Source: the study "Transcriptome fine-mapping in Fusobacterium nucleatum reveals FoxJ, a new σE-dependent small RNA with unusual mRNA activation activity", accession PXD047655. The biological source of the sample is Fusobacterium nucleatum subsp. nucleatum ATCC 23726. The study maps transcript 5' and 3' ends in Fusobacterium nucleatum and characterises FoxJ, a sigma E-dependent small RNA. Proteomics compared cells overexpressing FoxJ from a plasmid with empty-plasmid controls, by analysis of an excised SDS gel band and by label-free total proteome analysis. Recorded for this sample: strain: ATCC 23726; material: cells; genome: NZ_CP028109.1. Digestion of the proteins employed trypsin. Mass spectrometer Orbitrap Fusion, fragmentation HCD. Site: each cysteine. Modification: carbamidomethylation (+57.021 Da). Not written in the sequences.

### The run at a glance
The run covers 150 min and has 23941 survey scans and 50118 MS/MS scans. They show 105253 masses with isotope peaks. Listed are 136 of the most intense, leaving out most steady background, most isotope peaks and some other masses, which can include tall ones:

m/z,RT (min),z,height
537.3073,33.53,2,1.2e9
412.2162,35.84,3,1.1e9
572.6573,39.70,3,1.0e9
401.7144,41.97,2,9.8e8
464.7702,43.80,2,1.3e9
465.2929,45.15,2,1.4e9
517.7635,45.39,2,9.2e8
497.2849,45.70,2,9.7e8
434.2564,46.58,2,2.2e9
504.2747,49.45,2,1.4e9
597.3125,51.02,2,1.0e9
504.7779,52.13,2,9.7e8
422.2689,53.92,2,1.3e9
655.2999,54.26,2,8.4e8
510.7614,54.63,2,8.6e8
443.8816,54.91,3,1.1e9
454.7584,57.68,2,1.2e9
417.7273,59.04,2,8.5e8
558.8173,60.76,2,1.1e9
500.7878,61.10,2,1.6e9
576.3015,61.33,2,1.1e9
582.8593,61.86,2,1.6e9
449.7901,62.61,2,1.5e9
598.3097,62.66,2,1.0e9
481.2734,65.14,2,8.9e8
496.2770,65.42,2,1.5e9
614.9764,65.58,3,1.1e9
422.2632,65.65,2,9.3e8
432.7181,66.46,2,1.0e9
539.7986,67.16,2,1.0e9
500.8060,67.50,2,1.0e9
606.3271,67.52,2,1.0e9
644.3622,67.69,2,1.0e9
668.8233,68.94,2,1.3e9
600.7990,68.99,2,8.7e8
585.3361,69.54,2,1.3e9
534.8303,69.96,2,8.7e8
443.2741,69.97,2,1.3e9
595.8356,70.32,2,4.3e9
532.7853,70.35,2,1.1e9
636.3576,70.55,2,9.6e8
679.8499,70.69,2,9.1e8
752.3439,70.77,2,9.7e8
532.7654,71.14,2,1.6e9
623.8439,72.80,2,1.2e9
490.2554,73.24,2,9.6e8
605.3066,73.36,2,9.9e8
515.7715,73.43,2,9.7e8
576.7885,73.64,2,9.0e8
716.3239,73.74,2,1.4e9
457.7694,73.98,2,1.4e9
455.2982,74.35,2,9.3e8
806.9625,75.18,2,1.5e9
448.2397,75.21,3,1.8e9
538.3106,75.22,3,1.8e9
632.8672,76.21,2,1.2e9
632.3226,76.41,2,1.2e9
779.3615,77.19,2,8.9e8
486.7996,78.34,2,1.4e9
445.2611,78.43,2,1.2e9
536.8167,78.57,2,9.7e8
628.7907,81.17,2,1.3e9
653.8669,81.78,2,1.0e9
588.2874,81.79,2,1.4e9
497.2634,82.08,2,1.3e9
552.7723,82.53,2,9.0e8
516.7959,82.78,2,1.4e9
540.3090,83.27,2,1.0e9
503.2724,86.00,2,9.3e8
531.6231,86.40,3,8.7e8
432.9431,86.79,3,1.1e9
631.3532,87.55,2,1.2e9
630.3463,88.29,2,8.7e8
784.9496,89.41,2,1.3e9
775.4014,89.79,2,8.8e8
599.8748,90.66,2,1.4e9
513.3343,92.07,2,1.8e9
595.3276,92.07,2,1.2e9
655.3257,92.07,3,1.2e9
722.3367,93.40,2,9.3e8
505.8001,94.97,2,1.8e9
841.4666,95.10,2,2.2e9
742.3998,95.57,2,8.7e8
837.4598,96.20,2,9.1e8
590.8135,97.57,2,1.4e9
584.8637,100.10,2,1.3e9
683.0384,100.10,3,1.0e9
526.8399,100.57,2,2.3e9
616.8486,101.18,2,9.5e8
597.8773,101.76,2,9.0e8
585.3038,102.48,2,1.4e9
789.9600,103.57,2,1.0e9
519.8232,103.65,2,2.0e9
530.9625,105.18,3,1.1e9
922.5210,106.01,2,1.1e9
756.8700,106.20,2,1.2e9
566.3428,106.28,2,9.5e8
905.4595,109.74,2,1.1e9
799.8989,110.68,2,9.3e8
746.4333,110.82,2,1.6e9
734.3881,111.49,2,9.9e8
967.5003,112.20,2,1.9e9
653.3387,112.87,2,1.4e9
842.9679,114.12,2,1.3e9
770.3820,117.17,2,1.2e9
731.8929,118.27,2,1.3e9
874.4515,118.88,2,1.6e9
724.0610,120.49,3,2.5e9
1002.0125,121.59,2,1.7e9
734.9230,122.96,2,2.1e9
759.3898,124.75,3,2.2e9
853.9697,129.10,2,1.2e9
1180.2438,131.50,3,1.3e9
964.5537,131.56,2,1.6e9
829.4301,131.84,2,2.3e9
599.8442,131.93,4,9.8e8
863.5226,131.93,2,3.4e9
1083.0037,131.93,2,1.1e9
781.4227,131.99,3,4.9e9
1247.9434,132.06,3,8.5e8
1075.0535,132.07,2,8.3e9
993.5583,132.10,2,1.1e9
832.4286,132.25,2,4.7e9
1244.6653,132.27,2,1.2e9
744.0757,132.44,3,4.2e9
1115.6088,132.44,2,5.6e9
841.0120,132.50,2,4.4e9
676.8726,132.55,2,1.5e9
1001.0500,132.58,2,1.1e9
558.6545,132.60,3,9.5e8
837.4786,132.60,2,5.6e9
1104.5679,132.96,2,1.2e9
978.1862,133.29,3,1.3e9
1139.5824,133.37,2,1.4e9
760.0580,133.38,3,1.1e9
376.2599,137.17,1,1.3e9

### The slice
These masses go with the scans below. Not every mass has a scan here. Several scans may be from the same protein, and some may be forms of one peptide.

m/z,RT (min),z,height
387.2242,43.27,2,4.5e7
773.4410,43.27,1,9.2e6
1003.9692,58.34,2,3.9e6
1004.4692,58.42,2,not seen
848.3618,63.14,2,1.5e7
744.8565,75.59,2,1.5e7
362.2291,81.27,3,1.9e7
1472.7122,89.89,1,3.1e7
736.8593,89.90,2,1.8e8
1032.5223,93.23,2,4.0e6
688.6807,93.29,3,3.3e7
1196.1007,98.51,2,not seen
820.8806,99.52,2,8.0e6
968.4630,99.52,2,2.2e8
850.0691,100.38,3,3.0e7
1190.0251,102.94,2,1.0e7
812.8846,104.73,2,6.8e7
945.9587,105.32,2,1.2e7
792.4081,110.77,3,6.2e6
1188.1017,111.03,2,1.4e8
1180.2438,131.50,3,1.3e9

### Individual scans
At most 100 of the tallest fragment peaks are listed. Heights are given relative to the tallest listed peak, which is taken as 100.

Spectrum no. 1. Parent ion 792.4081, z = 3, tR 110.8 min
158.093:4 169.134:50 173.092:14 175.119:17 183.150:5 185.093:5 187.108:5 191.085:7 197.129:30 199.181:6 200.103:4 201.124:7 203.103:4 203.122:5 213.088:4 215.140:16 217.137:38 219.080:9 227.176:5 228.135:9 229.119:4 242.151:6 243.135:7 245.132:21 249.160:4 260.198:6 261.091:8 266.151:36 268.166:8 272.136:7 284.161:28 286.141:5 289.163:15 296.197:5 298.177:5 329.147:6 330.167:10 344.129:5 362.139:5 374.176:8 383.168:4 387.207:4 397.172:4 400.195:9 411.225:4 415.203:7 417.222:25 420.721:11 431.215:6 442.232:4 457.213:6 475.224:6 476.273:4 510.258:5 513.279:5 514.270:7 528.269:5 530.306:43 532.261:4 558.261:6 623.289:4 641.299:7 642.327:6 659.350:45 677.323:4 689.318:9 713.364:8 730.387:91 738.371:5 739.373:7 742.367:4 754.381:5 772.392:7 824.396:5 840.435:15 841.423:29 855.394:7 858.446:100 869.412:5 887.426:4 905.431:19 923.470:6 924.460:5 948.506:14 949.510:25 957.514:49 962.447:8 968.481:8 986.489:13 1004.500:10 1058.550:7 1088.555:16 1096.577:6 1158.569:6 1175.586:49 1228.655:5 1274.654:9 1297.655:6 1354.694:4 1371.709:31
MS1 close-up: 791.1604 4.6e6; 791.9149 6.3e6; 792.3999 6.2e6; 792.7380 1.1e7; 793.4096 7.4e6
Candidate peptides:
- LMETTTIDVPVSMVQAEIQNR (90%)
Peak identities: 158.09 = y(1)-NH3, 169.13 = internal VP-CO, 175.12 = y(1), 185.09 = internal TT-H2O, 187.11 = internal VS, 191.09 = internal SM-CO, 197.13 = internal VP, 200.10 = internal QA, 201.12 = internal ID-CO, 203.10 = internal TT, 215.14 = internal TI, 217.14 = a(2), 219.08 = internal SM, 228.14 = internal VQ, 229.12 = internal ID, 242.15 = internal IQ, 243.14 = internal EI, 245.13 = b(2), 261.09 = internal ME, 266.15 = internal PVS-H2O, 272.14 = y(2)-NH3, 284.16 = internal PVS, 289.16 = y(2), 296.20 = internal VPV, 329.15 = internal QAE, 330.17 = internal TID, 344.13 = internal MET-H2O, 362.14 = internal MET, 374.18 = b(3), 400.20 = y(3)-NH3, 411.23 = internal DVPV, 415.20 = internal PVSM, 417.22 = y(3), 420.72 = y(7)-H2O++, 431.22 = internal TTID, 442.23 = internal QAEI, 457.21 = b(4)-H2O, 475.22 = b(4), 513.28 = y(4)-NH3, 514.27 = internal PVSMV, 530.31 = y(4), 558.26 = b(5)-H2O, 642.33 = y(5)-NH3, 659.35 = y(5), 677.32 = b(6), 713.36 = y(6)-NH3, 730.39 = y(6), 772.39 = b(7)-H2O, 840.44 = y(7)-H2O, 841.42 = y(7)-NH3, 858.45 = y(7), 887.43 = b(8)-H2O, 905.43 = b(8), 957.51 = y(8), 986.49 = b(9)-H2O, 1004.50 = b(9), 1088.56 = y(9), 1158.57 = y(10)-NH3, 1175.59 = y(10), 1274.65 = y(11), 1354.69 = y(12)-NH3, 1371.71 = y(12)

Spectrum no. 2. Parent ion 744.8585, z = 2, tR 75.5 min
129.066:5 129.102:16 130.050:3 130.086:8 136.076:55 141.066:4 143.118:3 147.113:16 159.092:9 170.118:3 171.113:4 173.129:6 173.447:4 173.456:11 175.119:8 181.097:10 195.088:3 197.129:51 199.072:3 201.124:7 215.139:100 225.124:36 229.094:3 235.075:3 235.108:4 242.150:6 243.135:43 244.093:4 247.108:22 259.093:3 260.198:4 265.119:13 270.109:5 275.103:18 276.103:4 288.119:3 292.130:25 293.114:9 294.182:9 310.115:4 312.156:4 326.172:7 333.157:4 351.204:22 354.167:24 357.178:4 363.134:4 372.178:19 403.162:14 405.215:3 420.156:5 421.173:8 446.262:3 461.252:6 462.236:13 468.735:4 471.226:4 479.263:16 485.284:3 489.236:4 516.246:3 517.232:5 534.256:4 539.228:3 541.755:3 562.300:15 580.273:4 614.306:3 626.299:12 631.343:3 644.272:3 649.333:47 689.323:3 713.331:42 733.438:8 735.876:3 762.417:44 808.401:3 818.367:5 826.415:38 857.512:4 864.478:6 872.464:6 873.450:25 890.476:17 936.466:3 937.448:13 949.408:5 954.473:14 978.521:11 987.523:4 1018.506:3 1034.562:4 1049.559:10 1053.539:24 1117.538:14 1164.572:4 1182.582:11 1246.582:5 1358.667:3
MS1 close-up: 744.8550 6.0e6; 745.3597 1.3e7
Candidate peptides:
- ELEYQLSM[+15.9949]QGFK (99%)
Peak identities: 129.10 = y(1)-H2O, 130.09 = y(1)-NH3, 136.08 = imm. Y, 147.11 = y(1), 173.13 = internal LS-CO, 201.12 = internal LS, 215.14 = a(2), 225.12 = b(2)-H2O, 235.08 = internal SM[+15.9949], 242.15 = internal QL, 243.14 = b(2), 265.12 = internal EY-CO, 275.10 = internal EY-H2O, 276.10 = internal M[+15.9949]Q, 292.13 = internal YQ, 293.11 = internal EY, 294.18 = y(2), 333.16 = internal QGF, 351.20 = y(3), 354.17 = b(3)-H2O, 363.13 = internal SM[+15.9949]Q, 372.18 = b(3), 403.16 = internal EYQ-H2O, 405.22 = internal YQL, 420.16 = internal SM[+15.9949]QG, 421.17 = internal EYQ, 461.25 = y(4)-H2O, 462.24 = y(4)-NH3, 468.74 = y(8)-H2O++, 479.26 = y(4), 517.23 = b(4)-H2O, 534.26 = internal LEYQ, 562.30 = y(5)-CH4SO, 626.30 = y(5), 649.33 = y(6)-CH4SO, 713.33 = y(6), 762.42 = y(7)-CH4SO, 808.40 = y(7)-H2O, 826.42 = y(7), 890.48 = y(8)-CH4SO, 936.47 = y(8)-H2O, 937.45 = y(8)-NH3, 954.47 = y(8), 1053.54 = y(9)-CH4SO, 1117.54 = y(9), 1182.58 = y(10)-CH4SO, 1246.58 = y(10)
Probable second peptide in the scan: KDGHANMGGILAFR, 2+, precursor 743.88. Ions: 175.12 = y(1), 733.44 = y(7), 864.48 = y(8), 978.52 = y(9), 1049.56 = y(10), 1358.67 = y(13)

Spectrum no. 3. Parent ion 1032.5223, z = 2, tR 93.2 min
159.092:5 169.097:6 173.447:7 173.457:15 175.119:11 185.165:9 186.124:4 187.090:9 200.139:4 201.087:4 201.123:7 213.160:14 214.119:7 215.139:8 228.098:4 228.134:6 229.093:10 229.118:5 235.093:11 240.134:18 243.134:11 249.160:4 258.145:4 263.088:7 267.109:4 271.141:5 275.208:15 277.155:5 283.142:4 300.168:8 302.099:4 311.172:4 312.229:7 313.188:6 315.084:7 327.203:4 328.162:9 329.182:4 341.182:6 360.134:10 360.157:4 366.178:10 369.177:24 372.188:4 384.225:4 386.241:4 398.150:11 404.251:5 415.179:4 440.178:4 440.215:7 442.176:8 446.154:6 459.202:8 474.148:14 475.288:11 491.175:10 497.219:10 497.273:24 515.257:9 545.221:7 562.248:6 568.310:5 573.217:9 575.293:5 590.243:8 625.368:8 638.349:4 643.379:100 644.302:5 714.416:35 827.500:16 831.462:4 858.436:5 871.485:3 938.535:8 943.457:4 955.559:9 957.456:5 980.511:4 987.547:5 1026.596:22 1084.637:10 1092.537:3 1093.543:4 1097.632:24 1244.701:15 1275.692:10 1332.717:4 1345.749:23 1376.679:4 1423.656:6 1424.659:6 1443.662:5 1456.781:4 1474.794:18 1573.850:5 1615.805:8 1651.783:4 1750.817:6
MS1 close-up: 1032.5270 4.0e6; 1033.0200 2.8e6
Candidate peptides:
- MMGGNVETFAAQLAPAAEKK (99%)
Peak identities: 169.10 = internal AP, 186.12 = internal NV-CO, 201.09 = internal AE, 201.12 = internal VE-CO, 214.12 = internal NV, 229.09 = internal GGN, 229.12 = internal VE, 235.09 = a(2), 240.13 = internal APA, 258.15 = internal EK, 263.09 = b(2), 271.14 = internal GNV, 275.21 = y(2), 302.10 = b(3)-H2O, 311.17 = internal APAA, 313.19 = internal AQL, 328.16 = internal GGNV, 329.18 = internal AEK, 360.13 = internal MGGN, 369.18 = internal PAAE, 384.23 = internal AAQL, 386.24 = y(3)-H2O, 404.25 = y(3), 474.15 = b(5)-NH3, 475.29 = y(4), 491.18 = b(5), 497.27 = internal PAAEK, 562.25 = a(6), 573.22 = b(6)-NH3, 590.24 = b(6), 625.37 = y(6)-H2O, 643.38 = y(6), 714.42 = y(7), 827.50 = y(8), 938.54 = y(9)-NH3, 955.56 = y(9), 1026.60 = y(10), 1097.63 = y(11), 1244.70 = y(12), 1345.75 = y(13), 1456.78 = y(14)-H2O, 1474.79 = y(14), 1573.85 = y(15)

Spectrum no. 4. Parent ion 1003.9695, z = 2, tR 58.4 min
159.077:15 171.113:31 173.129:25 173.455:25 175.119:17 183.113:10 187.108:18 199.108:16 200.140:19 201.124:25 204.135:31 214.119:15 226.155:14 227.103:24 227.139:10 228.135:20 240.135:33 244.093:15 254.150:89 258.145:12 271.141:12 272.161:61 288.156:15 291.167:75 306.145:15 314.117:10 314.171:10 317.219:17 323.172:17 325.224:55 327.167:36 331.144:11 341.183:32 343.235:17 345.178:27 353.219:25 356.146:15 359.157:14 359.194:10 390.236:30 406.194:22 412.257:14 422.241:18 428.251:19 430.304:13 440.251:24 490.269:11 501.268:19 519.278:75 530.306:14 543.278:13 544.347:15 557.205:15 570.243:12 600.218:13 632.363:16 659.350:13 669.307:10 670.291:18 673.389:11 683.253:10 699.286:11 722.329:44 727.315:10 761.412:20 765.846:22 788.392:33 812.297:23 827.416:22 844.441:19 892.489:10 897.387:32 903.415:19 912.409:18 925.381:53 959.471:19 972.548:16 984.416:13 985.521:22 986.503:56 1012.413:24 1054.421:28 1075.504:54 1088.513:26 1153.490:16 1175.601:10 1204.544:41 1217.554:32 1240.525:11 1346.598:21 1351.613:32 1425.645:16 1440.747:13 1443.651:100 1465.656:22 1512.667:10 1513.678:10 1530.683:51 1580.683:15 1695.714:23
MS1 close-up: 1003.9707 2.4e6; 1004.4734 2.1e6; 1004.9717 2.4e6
Candidate peptides:
- IAKDNNFEATDEELNQR (90%)
Peak identities: 175.12 = y(1), 428.25 = b(4), 530.31 = y(4), 659.35 = y(5), 788.39 = y(6), 903.42 = y(7), 1075.50 = y(9), 1204.54 = y(10), 1351.61 = y(11), 1465.66 = y(12)

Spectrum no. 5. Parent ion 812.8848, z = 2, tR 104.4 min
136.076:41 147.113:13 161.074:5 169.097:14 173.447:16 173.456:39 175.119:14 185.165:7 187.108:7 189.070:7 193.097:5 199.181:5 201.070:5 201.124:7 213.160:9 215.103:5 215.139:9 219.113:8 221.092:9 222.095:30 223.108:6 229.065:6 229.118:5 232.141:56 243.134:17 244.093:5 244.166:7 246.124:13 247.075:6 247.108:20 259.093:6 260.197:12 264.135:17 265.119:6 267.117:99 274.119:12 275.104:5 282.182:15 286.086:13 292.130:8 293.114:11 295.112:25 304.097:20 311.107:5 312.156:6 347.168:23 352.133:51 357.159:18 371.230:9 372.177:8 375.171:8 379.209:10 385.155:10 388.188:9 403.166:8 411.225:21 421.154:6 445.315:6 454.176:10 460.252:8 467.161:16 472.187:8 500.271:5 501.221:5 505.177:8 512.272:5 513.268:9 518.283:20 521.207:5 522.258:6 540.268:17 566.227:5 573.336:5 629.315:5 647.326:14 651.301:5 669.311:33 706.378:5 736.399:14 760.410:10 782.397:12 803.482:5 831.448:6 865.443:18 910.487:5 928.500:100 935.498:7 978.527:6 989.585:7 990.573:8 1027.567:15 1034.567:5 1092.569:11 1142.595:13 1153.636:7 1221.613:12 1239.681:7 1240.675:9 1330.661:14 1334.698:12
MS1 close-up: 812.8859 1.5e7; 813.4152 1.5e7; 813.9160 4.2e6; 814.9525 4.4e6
Candidate peptides:
- MYGMDVPALEEELK (99%)
Peak identities: 136.08 = imm. Y, 147.11 = y(1), 260.20 = y(2), 267.12 = a(2), 282.18 = internal PAL, 295.11 = b(2), 304.10 = internal GMD, 312.16 = internal DVP, 352.13 = b(3), 371.23 = y(3)-H2O, 372.18 = internal LEE, 403.17 = internal GMDV, 411.23 = internal PALE, 467.16 = internal YGMD, 500.27 = y(4)-H2O, 501.22 = internal LEEE, 518.28 = y(4), 540.27 = internal PALEE, 629.32 = y(5)-H2O, 647.33 = y(5), 669.31 = internal PALEEE, 760.41 = y(6), 831.45 = y(7), 910.49 = y(8)-H2O, 928.50 = y(8), 1027.57 = y(9), 1142.60 = y(10), 1330.66 = y(12)

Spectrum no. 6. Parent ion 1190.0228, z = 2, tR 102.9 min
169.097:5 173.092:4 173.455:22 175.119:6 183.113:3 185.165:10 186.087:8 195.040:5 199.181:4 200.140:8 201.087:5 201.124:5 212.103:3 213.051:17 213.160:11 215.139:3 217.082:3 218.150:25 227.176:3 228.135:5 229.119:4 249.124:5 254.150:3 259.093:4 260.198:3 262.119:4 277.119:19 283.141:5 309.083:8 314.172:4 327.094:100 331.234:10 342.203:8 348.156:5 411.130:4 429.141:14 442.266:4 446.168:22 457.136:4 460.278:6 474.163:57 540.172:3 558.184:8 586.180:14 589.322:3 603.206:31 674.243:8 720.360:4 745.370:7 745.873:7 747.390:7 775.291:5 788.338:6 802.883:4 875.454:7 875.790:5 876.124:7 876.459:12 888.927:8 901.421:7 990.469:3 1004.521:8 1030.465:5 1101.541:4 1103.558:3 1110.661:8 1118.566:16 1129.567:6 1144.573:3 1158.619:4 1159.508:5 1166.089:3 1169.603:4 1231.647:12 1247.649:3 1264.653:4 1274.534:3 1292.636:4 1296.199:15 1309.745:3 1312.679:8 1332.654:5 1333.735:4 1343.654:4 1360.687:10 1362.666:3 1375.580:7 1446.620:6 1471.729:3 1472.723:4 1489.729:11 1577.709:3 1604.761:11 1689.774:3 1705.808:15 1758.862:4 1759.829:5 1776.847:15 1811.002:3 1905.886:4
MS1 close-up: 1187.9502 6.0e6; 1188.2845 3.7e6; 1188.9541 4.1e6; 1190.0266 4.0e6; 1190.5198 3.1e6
Candidate peptides:
- DN[-17.0265]NFEATDEELNQRMEEIAK (65%)
- DNN[-17.0265]FEATDEELNQRMEEIAK (5%)
- something unlisted (30%)
Positional isomers that this scan does not fully resolve.
Peak identities (top candidate): 173.09 = internal AT, 195.04 = b(2)-H2O, 200.14 = y(2)-H2O, 201.09 = internal EA, 201.12 = y(2)-NH3, 213.05 = b(2), 217.08 = internal TD, 218.15 = y(2), 228.14 = internal LN, 249.12 = internal FE-CO, 259.09 = internal EE, 262.12 = internal NF, 277.12 = internal FE, 309.08 = b(3)-H2O, 314.17 = internal EIA, 327.09 = b(3), 331.23 = y(3), 348.16 = internal FEA, 442.27 = y(4)-H2O, 446.17 = a(4), 457.14 = b(4)-NH3, 460.28 = y(4), 474.16 = b(4), 586.18 = b(5)-NH3, 589.32 = y(5), 603.21 = b(5), 674.24 = b(6), 720.36 = y(6), 745.37 = y(12)++, 745.87 = y(12)++ iso1, 775.29 = b(7), 802.88 = y(13)++, 876.46 = y(7), 888.93 = y(15)++, 1004.52 = y(8), 1101.54 = y(9)-NH3, 1118.57 = y(9), 1231.65 = y(10), 1343.65 = y(11)-NH3, 1360.69 = y(11), 1471.73 = y(12)-H2O, 1472.72 = y(12)-H2O iso1, 1489.73 = y(12), 1604.76 = y(13), 1705.81 = y(14), 1759.83 = y(15)-NH3, 1776.85 = y(15), 1905.89 = y(16)

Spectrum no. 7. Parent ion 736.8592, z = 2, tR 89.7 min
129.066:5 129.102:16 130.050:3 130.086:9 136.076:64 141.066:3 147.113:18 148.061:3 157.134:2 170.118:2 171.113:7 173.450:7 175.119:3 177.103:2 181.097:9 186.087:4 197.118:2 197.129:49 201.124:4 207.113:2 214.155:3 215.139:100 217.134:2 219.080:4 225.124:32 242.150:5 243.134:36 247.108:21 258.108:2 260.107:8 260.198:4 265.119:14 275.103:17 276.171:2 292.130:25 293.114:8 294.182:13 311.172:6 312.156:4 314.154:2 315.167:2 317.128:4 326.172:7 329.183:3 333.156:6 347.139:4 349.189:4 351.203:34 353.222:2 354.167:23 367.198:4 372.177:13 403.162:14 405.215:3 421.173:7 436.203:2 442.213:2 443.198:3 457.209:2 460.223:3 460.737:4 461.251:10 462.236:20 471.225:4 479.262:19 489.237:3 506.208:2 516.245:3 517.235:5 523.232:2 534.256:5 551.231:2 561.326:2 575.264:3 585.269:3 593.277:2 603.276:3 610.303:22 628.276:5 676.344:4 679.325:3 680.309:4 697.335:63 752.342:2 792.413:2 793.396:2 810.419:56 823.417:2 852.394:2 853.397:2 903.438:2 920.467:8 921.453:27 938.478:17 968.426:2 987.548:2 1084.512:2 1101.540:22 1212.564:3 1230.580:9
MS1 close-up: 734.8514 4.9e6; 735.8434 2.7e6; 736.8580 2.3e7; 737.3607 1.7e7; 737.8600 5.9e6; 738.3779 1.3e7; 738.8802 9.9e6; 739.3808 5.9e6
Against scan 2, this peptide measures about 16.00 Da lighter. Shared peaks include scan 2's b(2), b(3), y(1), y(2), y(3) and y(4). Shifted by that mass: scan 2's y(5) to 610.30, y(6) to 697.34, y(7) to 810.42, y(8) to 938.48, y(9) to 1101.54.
Candidate peptides:
- ELEYQLSMQGFK (99%)
Peak identities: 129.10 = y(1)-H2O, 130.09 = y(1)-NH3, 136.08 = imm. Y, 147.11 = y(1), 186.09 = internal QG, 201.12 = internal LS, 214.16 = internal QL-CO, 215.14 = a(2), 219.08 = internal SM, 225.12 = b(2)-H2O, 242.15 = internal QL, 243.13 = b(2), 260.11 = internal MQ, 265.12 = internal EY-CO, 275.10 = internal EY-H2O, 276.17 = y(2)-H2O, 292.13 = internal YQ, 293.11 = internal EY, 294.18 = y(2), 311.17 = internal QLS-H2O, 317.13 = internal MQG, 329.18 = internal QLS, 333.16 = internal QGF, 347.14 = internal SMQ, 351.20 = y(3), 354.17 = b(3)-H2O, 372.18 = b(3), 403.16 = internal EYQ-H2O, 405.22 = internal YQL, 421.17 = internal EYQ, 460.22 = internal QLSM, 460.74 = y(8)-H2O++, 461.25 = y(4)-H2O, 462.24 = y(4)-NH3, 479.26 = y(4), 517.24 = b(4)-H2O, 534.26 = internal LEYQ, 593.28 = y(5)-NH3, 610.30 = y(5), 679.33 = y(6)-H2O, 680.31 = y(6)-NH3, 697.34 = y(6), 792.41 = y(7)-H2O, 793.40 = y(7)-NH3, 810.42 = y(7), 920.47 = y(8)-H2O, 921.45 = y(8)-NH3, 938.48 = y(8), 1084.51 = y(9)-NH3, 1101.54 = y(9), 1212.56 = y(10)-H2O, 1230.58 = y(10)

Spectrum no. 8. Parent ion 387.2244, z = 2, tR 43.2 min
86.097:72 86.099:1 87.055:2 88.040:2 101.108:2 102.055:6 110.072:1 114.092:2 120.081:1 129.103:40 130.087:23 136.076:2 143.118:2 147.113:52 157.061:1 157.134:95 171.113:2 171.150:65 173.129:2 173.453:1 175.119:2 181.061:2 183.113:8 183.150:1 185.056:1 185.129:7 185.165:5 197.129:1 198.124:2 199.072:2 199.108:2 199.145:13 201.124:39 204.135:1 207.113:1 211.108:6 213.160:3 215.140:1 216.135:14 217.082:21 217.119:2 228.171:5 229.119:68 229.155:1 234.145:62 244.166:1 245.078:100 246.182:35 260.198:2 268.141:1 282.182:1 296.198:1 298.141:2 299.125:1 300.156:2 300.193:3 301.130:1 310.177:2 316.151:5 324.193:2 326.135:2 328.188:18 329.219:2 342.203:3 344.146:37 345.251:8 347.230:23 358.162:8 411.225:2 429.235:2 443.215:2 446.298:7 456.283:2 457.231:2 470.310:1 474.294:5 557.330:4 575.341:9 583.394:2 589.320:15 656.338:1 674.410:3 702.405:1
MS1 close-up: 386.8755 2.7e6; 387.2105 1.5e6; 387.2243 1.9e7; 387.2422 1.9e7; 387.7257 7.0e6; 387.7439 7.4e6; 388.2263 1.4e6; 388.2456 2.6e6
Candidate peptides:
- AIDEVVK (99%)
Peak identities: 86.10 = imm. L/I, 88.04 = imm. D, 101.11 = imm. K, 102.06 = imm. E, 129.10 = y(1)-H2O, 130.09 = y(1)-NH3, 147.11 = y(1), 157.13 = a(2), 185.13 = b(2), 228.17 = y(2)-H2O, 229.16 = y(2)-NH3, 246.18 = y(2), 300.16 = b(3), 310.18 = internal EVV-H2O, 326.14 = internal DEV-H2O, 328.19 = internal EVV, 344.15 = internal DEV, 345.25 = y(3), 358.16 = internal IDE, 443.22 = internal DEVV, 456.28 = y(4)-H2O, 457.23 = internal IDEV, 474.29 = y(4), 589.32 = y(5), 702.41 = y(6)

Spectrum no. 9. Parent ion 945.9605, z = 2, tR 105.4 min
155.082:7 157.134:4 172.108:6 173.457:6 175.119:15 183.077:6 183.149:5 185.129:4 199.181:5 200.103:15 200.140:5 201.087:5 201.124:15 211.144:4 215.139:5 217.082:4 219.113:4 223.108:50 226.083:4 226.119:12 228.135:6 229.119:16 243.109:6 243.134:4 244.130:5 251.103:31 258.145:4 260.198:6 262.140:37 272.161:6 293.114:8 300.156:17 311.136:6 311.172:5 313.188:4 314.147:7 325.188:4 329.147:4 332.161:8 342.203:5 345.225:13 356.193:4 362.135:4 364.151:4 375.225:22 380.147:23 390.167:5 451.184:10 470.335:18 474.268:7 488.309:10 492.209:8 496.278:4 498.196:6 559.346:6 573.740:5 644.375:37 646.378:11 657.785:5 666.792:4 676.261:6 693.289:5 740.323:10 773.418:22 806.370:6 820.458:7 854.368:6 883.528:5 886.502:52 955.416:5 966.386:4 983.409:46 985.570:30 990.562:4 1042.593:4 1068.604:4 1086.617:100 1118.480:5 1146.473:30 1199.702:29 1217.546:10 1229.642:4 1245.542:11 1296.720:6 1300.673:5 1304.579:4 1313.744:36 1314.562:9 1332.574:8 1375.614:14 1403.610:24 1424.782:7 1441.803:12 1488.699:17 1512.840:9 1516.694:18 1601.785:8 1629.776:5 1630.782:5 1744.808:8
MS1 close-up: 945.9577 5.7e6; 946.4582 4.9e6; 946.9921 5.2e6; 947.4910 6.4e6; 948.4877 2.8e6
Candidate peptides:
- EN[-17.0265]DRIENEYVSALLDK (55%)
- ENDRIEN[-17.0265]EYVSALLDK (5%)
- something unlisted (40%)
Positional isomers that this scan does not fully resolve.
Peak identities (top candidate): 244.13 = y(2)-H2O, 258.15 = internal VSA, 262.14 = y(2), 272.16 = internal SAL, 342.20 = internal LLD, 375.23 = y(3), 488.31 = y(4), 492.21 = b(8)++, 498.20 = b(4), 559.35 = y(5), 573.74 = b(9)++, 646.38 = y(6), 657.79 = b(11)-H2O++, 666.79 = b(11)++, 740.32 = b(6), 854.37 = b(7), 955.42 = a(8), 966.39 = b(8)-NH3, 983.41 = b(8), 1118.48 = a(9), 1146.47 = b(9), 1217.55 = a(10), 1245.54 = b(10), 1304.58 = a(11), 1314.56 = b(11)-H2O, 1332.57 = b(11), 1375.61 = a(12), 1403.61 = b(12), 1488.70 = a(13), 1516.69 = b(13), 1601.79 = a(14), 1629.78 = b(14), 1630.78 = b(14) iso1, 1744.81 = b(15)

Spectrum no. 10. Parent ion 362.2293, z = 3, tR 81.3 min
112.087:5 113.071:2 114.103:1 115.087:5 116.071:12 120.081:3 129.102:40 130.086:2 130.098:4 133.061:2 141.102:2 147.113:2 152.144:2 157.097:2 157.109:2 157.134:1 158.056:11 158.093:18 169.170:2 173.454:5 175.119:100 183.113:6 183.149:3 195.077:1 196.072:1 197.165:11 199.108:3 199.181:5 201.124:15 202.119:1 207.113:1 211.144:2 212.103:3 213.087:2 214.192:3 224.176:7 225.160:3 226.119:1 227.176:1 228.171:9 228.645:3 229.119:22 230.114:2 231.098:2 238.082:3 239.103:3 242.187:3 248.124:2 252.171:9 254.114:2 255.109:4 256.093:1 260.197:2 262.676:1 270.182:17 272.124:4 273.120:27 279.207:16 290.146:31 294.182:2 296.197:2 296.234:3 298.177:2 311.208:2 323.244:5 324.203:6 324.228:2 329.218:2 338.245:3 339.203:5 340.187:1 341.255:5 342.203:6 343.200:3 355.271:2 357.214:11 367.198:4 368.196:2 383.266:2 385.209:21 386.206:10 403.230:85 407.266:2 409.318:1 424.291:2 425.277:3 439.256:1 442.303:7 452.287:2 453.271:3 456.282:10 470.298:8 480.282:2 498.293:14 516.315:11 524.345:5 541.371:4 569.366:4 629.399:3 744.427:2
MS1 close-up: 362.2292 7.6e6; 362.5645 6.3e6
Candidate peptides:
- VKIDLILDR (98%)
Peak identities: 112.09 = imm. R-NH3, 157.11 = y(1)-H2O, 158.09 = y(1)-NH3, 175.12 = y(1), 199.18 = internal LI-CO, 201.12 = internal ID-CO, 202.12 = y(3)++, 211.14 = b(2)-NH3, 214.19 = internal KI-CO, 227.18 = internal LI, 228.17 = b(2), 228.65 = b(4)++, 229.12 = internal ID, 242.19 = internal KI, 273.12 = y(2)-NH3, 290.15 = y(2), 323.24 = b(3)-H2O, 324.23 = b(3)-NH3, 341.26 = b(3), 342.20 = internal IDL, 357.21 = internal KID, 386.21 = y(3)-NH3, 403.23 = y(3), 439.26 = b(4)-NH3, 456.28 = b(4), 470.30 = internal KIDL, 516.32 = y(4), 541.37 = a(5), 569.37 = b(5), 629.40 = y(5), 744.43 = y(6)

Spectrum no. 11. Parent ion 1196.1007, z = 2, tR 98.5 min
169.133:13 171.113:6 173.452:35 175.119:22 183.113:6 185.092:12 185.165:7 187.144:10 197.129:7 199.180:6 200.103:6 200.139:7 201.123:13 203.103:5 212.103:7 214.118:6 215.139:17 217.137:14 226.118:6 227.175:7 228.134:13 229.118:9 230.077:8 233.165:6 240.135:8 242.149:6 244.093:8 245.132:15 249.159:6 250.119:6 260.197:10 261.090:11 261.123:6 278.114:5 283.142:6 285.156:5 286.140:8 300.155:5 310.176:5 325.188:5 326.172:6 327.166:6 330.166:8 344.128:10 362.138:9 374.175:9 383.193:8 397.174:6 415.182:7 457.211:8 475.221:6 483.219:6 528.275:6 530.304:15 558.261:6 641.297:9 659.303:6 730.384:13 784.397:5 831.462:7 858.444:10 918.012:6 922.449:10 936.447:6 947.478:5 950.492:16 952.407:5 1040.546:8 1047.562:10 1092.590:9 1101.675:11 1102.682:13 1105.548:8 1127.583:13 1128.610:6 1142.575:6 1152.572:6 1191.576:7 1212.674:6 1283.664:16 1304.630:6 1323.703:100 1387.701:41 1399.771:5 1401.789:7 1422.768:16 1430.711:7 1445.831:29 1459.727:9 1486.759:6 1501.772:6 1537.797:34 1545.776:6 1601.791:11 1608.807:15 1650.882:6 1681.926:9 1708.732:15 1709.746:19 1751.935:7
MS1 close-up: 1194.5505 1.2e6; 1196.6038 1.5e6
Relative to scan 1, the neutral mass is about 15.98 Da heavier. Shared peaks include that scan's b(2), b(3), b(4), y(1), y(4), y(6) and y(7). Shifted by that mass: scan 1's y(10) to 1191.58, y(12) to 1387.70.
Candidate peptides:
- LMETTTIDVPVSM[+15.9949]VQAEIQNR (99%)
Peak identities: 175.12 = y(1), 217.14 = a(2), 245.13 = b(2), 374.18 = b(3), 457.21 = b(4)-H2O, 475.22 = b(4), 530.30 = y(4), 558.26 = b(5)-H2O, 659.30 = b(6)-H2O, 730.38 = y(6), 858.44 = y(7), 1040.55 = y(9)-CH4SO, 1127.58 = y(10)-CH4SO, 1191.58 = y(10), 1323.70 = y(12)-CH4SO, 1387.70 = y(12), 1422.77 = y(13)-CH4SO, 1486.76 = y(13), 1537.80 = y(14)-CH4SO, 1601.79 = y(14), 1650.88 = y(15)-CH4SO, 1751.94 = y(16)-CH4SO

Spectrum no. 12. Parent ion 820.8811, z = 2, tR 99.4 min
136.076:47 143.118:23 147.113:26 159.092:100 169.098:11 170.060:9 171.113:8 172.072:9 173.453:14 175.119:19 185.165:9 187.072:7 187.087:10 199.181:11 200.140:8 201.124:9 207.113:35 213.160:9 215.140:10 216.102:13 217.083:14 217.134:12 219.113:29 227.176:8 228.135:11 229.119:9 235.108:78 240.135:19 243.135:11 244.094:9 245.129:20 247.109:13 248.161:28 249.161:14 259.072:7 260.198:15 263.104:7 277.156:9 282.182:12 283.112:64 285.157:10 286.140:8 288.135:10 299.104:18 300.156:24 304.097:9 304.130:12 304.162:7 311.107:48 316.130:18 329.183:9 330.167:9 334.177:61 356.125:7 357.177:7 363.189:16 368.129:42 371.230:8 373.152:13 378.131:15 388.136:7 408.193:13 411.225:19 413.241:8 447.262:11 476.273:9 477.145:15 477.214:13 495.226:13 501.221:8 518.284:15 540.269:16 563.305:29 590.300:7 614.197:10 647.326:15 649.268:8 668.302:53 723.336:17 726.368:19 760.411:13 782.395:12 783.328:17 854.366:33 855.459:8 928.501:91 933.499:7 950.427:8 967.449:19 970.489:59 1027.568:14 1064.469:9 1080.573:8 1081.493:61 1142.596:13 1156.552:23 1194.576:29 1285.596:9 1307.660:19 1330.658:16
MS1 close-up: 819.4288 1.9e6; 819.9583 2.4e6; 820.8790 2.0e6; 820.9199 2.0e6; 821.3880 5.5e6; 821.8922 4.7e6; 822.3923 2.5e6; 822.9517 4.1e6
Compared with scan 5, this peptide measures about 15.99 Da heavier. Shared peaks include that scan's y(2), y(4), y(5), y(6), y(8), y(9), y(10) and y(12). Shifted by that mass: scan 5's b(2) to 311.11, b(3) to 368.13.
Candidate peptides:
- M[+15.9949]YGMDVPALEEELK (99%)
Peak identities: 136.08 = imm. Y, 147.11 = y(1), 247.11 = b(2)-CH4SO, 260.20 = y(2), 282.18 = internal PAL, 283.11 = a(2), 304.10 = internal GMD, 304.13 = b(3)-CH4SO, 311.11 = b(2), 368.13 = b(3), 371.23 = y(3)-H2O, 388.14 = internal EEE, 411.23 = internal PALE, 501.22 = internal LEEE, 518.28 = y(4), 540.27 = internal PALEE, 614.20 = b(5), 647.33 = y(5), 649.27 = b(6)-CH4SO, 760.41 = y(6), 928.50 = y(8), 1027.57 = y(9), 1142.60 = y(10), 1330.66 = y(12)
Probable second peptide in the scan: AYVLINLADSYNER, 2+, precursor 820.92. Ions: 175.12 = y(1), 235.11 = b(2), 304.16 = y(2), 334.18 = b(3), 447.26 = b(4), 668.30 = y(5), 783.33 = y(6), 854.37 = y(7), 967.45 = y(8), 1081.49 = y(9), 1194.58 = y(10), 1307.66 = y(11)

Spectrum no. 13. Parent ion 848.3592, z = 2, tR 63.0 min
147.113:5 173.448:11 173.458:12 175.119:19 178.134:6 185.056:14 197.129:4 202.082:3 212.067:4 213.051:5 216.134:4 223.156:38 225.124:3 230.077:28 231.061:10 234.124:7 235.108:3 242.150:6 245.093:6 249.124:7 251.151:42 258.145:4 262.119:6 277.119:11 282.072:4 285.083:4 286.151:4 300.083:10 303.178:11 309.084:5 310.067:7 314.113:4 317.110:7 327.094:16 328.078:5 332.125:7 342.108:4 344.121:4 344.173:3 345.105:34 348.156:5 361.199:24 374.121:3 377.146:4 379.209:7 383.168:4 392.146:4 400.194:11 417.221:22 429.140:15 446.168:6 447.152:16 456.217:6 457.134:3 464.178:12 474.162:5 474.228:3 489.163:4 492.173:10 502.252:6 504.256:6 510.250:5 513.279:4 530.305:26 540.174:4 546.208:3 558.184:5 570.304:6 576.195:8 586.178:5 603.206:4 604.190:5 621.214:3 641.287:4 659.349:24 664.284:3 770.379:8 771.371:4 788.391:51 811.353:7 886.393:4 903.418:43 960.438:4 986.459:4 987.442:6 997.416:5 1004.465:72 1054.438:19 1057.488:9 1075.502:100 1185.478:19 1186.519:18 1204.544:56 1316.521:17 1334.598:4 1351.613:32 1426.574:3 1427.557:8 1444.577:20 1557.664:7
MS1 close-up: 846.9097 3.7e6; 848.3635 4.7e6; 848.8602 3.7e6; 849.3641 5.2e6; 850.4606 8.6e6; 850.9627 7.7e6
Against scan 4, the neutral mass is about 311.22 Da lighter. Shared peaks include scan 4's y(1), y(4), y(5), y(6), y(7), y(9), y(10) and y(11).
Candidate peptides:
- DNN[+0.9840]FEATDEELNQR (85%)
- DN[+0.9840]NFEATDEELNQR (15%)
Positional isomers that this scan does not fully resolve.
Peak identities (top candidate): 175.12 = y(1), 202.08 = a(2), 212.07 = b(2)-H2O, 213.05 = b(2)-NH3, 230.08 = b(2), 249.12 = internal FE-CO, 277.12 = internal FE, 286.15 = y(2)-NH3, 303.18 = y(2), 317.11 = a(3), 327.09 = b(3)-H2O, 328.08 = b(3)-NH3, 345.11 = b(3), 348.16 = internal FEA, 374.12 = internal DEE, 377.15 = internal NN[+0.9840]F, 392.15 = internal N[+0.9840]FE, 400.19 = y(3)-NH3, 417.22 = y(3), 464.18 = a(4), 474.16 = b(4)-H2O, 492.17 = b(4), 513.28 = y(4)-NH3, 530.31 = y(4), 603.21 = b(5)-H2O, 604.19 = b(5)-NH3, 621.21 = b(5), 659.35 = y(5), 770.38 = y(6)-H2O, 771.37 = y(6)-NH3, 788.39 = y(6), 886.39 = y(7)-NH3, 903.42 = y(7), 986.46 = y(8)-H2O, 987.44 = y(8)-NH3, 1004.47 = y(8), 1057.49 = y(9)-H2O, 1075.50 = y(9), 1204.54 = y(10), 1334.60 = y(11)-NH3, 1351.61 = y(11)

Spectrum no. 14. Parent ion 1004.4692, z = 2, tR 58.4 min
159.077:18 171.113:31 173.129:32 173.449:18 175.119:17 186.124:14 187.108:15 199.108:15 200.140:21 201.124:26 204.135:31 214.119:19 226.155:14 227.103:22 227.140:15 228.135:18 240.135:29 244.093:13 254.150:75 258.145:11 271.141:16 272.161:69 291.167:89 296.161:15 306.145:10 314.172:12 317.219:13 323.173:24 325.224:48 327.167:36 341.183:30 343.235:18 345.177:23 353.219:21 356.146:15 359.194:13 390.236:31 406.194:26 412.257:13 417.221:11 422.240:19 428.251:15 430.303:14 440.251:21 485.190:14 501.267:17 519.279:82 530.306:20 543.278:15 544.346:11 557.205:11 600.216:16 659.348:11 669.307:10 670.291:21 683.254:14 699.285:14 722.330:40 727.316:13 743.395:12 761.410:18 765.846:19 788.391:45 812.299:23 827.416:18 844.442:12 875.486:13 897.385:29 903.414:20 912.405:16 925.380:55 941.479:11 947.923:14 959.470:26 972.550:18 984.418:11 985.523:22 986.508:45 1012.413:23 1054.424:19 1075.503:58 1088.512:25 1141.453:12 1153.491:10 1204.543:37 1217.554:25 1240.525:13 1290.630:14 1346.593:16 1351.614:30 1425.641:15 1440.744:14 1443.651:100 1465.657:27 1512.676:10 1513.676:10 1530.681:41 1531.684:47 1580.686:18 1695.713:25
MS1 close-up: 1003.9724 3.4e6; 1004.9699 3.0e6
Compared with scan 4, the neutral mass is about 1.00 Da heavier. The peaks in common include that scan's y(4), y(5), y(6), y(7), y(9), y(10), y(11) and y(12).
Candidate peptides:
- IAKDN[+0.9840]NFEATDEELNQR (99%)
Peak identities: 175.12 = y(1), 417.22 = y(3), 428.25 = b(4), 530.31 = y(4), 543.28 = b(5), 659.35 = y(5), 788.39 = y(6), 903.41 = y(7), 912.41 = y(15)++, 947.92 = y(16)++, 1075.50 = y(9), 1204.54 = y(10), 1351.61 = y(11), 1465.66 = y(12), 1580.69 = y(13), 1695.71 = y(14)

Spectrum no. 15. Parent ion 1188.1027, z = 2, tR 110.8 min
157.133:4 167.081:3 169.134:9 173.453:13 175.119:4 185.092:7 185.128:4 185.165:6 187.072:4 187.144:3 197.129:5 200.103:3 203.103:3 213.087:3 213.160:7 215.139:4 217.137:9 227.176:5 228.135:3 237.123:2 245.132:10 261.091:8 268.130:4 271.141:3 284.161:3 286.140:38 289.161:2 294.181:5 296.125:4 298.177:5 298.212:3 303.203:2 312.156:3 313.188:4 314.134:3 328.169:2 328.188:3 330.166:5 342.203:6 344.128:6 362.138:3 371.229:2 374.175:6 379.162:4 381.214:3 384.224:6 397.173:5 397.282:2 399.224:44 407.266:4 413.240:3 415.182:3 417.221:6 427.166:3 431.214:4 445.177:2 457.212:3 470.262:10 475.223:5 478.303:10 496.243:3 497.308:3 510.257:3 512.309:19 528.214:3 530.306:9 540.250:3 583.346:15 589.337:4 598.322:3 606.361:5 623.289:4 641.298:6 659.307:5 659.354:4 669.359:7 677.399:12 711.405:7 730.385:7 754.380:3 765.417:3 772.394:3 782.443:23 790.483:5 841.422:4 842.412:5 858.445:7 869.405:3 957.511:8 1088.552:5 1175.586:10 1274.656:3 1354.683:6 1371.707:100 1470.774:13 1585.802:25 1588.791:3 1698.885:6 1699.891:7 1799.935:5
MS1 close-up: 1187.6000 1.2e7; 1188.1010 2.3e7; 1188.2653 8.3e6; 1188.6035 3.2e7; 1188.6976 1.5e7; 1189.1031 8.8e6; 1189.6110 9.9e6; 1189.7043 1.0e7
The same neutral mass as scan 1, at another charge and at about the same time. Shared peaks include that scan's y(5), y(6), y(7), y(8), y(9), y(10), y(11) and y(12).
Candidate peptides:
- LMETTTIDVPVSMVQAEIQNR (99%)
Peak identities: 175.12 = y(1), 217.14 = a(2), 245.13 = b(2), 284.16 = internal PVS, 289.16 = y(2), 312.16 = internal DVP, 328.19 = internal IDV, 330.17 = internal TID, 344.13 = internal MET-H2O, 362.14 = internal MET, 374.18 = b(3), 417.22 = y(3), 431.21 = internal TTID, 457.21 = b(4)-H2O, 475.22 = b(4), 530.31 = y(4), 659.31 = b(6)-H2O, 659.35 = y(5), 730.39 = y(6), 772.39 = b(7)-H2O, 841.42 = y(7)-NH3, 858.45 = y(7), 957.51 = y(8), 1088.55 = y(9), 1175.59 = y(10), 1274.66 = y(11), 1354.68 = y(12)-NH3, 1371.71 = y(12), 1470.77 = y(13), 1585.80 = y(14), 1698.89 = y(15), 1699.89 = y(15) iso1, 1799.94 = y(16)

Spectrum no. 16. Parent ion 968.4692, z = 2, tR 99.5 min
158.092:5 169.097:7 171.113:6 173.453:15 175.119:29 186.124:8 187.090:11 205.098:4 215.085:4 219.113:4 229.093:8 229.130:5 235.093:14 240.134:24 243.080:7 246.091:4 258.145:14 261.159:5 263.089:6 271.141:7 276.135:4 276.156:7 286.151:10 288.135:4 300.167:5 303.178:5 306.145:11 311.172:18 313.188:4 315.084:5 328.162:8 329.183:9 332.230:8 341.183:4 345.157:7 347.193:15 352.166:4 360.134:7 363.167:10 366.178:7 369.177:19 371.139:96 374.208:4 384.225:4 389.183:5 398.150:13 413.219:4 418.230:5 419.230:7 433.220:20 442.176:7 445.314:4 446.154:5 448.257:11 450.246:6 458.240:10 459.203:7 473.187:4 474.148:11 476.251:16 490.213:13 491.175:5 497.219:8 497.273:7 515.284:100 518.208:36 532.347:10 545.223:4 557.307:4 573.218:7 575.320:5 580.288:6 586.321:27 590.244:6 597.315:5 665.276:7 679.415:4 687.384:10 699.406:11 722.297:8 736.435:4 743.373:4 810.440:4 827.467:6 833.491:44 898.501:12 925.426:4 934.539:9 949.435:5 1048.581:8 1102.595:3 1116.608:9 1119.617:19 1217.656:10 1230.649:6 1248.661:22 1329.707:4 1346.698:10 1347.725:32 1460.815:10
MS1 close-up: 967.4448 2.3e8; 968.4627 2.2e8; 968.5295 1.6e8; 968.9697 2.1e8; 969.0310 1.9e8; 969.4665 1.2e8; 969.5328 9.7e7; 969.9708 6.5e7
Compared with scan 3, the neutral mass is about 128.11 Da lighter. Shared peaks include scan 3's b(2), b(5) and b(6). Moved by the same mass: scan 3's y(6) to 515.28 (y(5) here), y(7) to 586.32 (y(6) here), y(8) to 699.41 (y(7) here), y(9) to 827.47 (y(8) here), y(10) to 898.50 (y(9) here).
Candidate peptides:
- MMGGNVETFAAQLAPAAEK (99%)
Peak identities: 229.09 = internal GGN, 235.09 = a(2), 240.13 = internal APA, 246.09 = internal MGG, 258.15 = y(2)-H2O, 263.09 = b(2), 271.14 = internal GNV, 276.16 = y(2), 311.17 = internal APAA, 313.19 = internal AQL, 328.16 = internal GGNV, 329.18 = y(3)-H2O, 347.19 = y(3), 360.13 = internal MGGN, 369.18 = internal PAAE, 384.23 = internal AAQL, 418.23 = y(4), 474.15 = b(5)-NH3, 491.18 = b(5), 497.27 = y(5)-H2O, 515.28 = y(5), 573.22 = b(6)-NH3, 586.32 = y(6), 590.24 = b(6), 699.41 = y(7), 810.44 = y(8)-NH3, 827.47 = y(8), 898.50 = y(9), 1116.61 = y(11), 1217.66 = y(12), 1346.70 = y(13)
Probable second peptide in the scan: GISAFIVEANTPGFSIGKK, 2+, precursor 968.53. Ions: 171.11 = b(2), 332.23 = y(3), 445.31 = y(4), 476.25 = b(5), 532.35 = y(5), 679.42 = y(6), 736.44 = y(7), 833.49 = y(8), 934.54 = y(9), 1048.58 = y(10), 1119.62 = y(11), 1248.66 = y(12), 1347.73 = y(13), 1460.82 = y(14)

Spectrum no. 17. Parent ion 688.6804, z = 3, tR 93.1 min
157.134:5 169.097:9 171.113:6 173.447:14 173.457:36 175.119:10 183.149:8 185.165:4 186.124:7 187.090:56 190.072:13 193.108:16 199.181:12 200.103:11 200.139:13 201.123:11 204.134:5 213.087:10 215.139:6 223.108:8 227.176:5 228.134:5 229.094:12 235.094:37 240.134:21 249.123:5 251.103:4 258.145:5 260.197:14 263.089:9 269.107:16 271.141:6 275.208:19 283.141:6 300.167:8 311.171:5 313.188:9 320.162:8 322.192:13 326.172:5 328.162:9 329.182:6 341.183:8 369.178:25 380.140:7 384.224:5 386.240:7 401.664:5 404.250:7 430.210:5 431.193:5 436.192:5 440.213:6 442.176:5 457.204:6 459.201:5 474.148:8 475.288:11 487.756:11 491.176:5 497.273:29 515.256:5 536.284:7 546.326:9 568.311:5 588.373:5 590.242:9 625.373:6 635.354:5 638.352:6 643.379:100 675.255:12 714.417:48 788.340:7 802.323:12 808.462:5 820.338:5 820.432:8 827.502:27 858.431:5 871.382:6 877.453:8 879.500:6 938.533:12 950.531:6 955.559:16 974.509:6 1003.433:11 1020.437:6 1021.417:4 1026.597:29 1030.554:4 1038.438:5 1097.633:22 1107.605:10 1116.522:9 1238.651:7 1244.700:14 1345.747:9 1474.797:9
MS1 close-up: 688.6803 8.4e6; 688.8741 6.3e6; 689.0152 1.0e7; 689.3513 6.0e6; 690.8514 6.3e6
The same neutral mass as scan 3, in a different charge state and at about the same time. Recurring here: scan 3's y(7), y(8), y(9), y(10), y(11), y(12), y(13) and y(14).
Candidate peptides:
- MMGGNVETFAAQLAPAAEKK (99%)
Peak identities: 169.10 = internal AP, 200.10 = internal AQ, 229.09 = internal GGN, 235.09 = a(2), 240.13 = internal APA, 249.12 = internal TF, 258.15 = internal EK, 263.09 = b(2), 271.14 = internal GNV, 275.21 = y(2), 311.17 = internal APAA, 313.19 = y(6)-H2O++, 320.16 = internal TFA, 322.19 = y(6)++, 328.16 = internal GGNV, 329.18 = internal AEK, 369.18 = internal PAAE, 384.22 = internal AAQL, 386.24 = y(3)-H2O, 404.25 = y(3), 474.15 = b(5)-NH3, 475.29 = y(4), 491.18 = b(5), 497.27 = internal PAAEK, 546.33 = y(5), 590.24 = b(6), 625.37 = y(6)-H2O, 643.38 = y(6), 714.42 = y(7), 802.32 = b(8)-H2O, 820.34 = b(8), 827.50 = y(8), 938.53 = y(9)-NH3, 955.56 = y(9), 1020.44 = b(10)-H2O, 1021.42 = b(10)-NH3, 1026.60 = y(10), 1038.44 = b(10), 1097.63 = y(11), 1244.70 = y(12), 1345.75 = y(13), 1474.80 = y(14)

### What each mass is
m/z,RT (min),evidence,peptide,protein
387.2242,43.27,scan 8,AIDEVVK,tig
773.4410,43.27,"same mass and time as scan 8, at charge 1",AIDEVVK,tig
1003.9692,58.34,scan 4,IAKDNNFEATDEELNQR,tig
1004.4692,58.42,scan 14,IAKDN[+0.9840]NFEATDEELNQR,tig
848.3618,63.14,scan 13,DNN[+0.9840]FEATDEELNQR (site uncertain),tig
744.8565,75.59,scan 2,ELEYQLSM[+15.9949]QGFK,tig
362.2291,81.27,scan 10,VKIDLILDR,tig
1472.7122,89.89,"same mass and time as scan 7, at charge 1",ELEYQLSMQGFK,tig
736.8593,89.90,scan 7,ELEYQLSMQGFK,tig
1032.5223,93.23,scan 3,MMGGNVETFAAQLAPAAEKK,tig
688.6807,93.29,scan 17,MMGGNVETFAAQLAPAAEKK,tig
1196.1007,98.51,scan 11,LMETTTIDVPVSM[+15.9949]VQAEIQNR,tig
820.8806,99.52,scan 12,M[+15.9949]YGMDVPALEEELK,tig
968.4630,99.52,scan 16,MMGGNVETFAAQLAPAAEK,tig
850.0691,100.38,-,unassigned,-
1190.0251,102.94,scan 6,DN[-17.0265]NFEATDEELNQRMEEIAK (uncertain),"tig, if the peptide is right"
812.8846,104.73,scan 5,MYGMDVPALEEELK,tig
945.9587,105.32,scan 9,EN[-17.0265]DRIENEYVSALLDK (uncertain),"tig, if the peptide is right"
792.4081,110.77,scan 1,LMETTTIDVPVSMVQAEIQNR,tig
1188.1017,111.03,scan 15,LMETTTIDVPVSMVQAEIQNR,tig
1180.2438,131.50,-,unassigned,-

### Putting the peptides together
- Scans 1, 2, 3, 4, 5, 7, 8, 10, 11, 12, 13, 14, 15, 16 and 17: 9 peptides of Trigger factor (tig, Q8R5Z2). These scans cover residues 293-313, 316-327, 334-379, 386-399 and 420-426 of its 429 residues. Scans 6 and 9 may belong here too.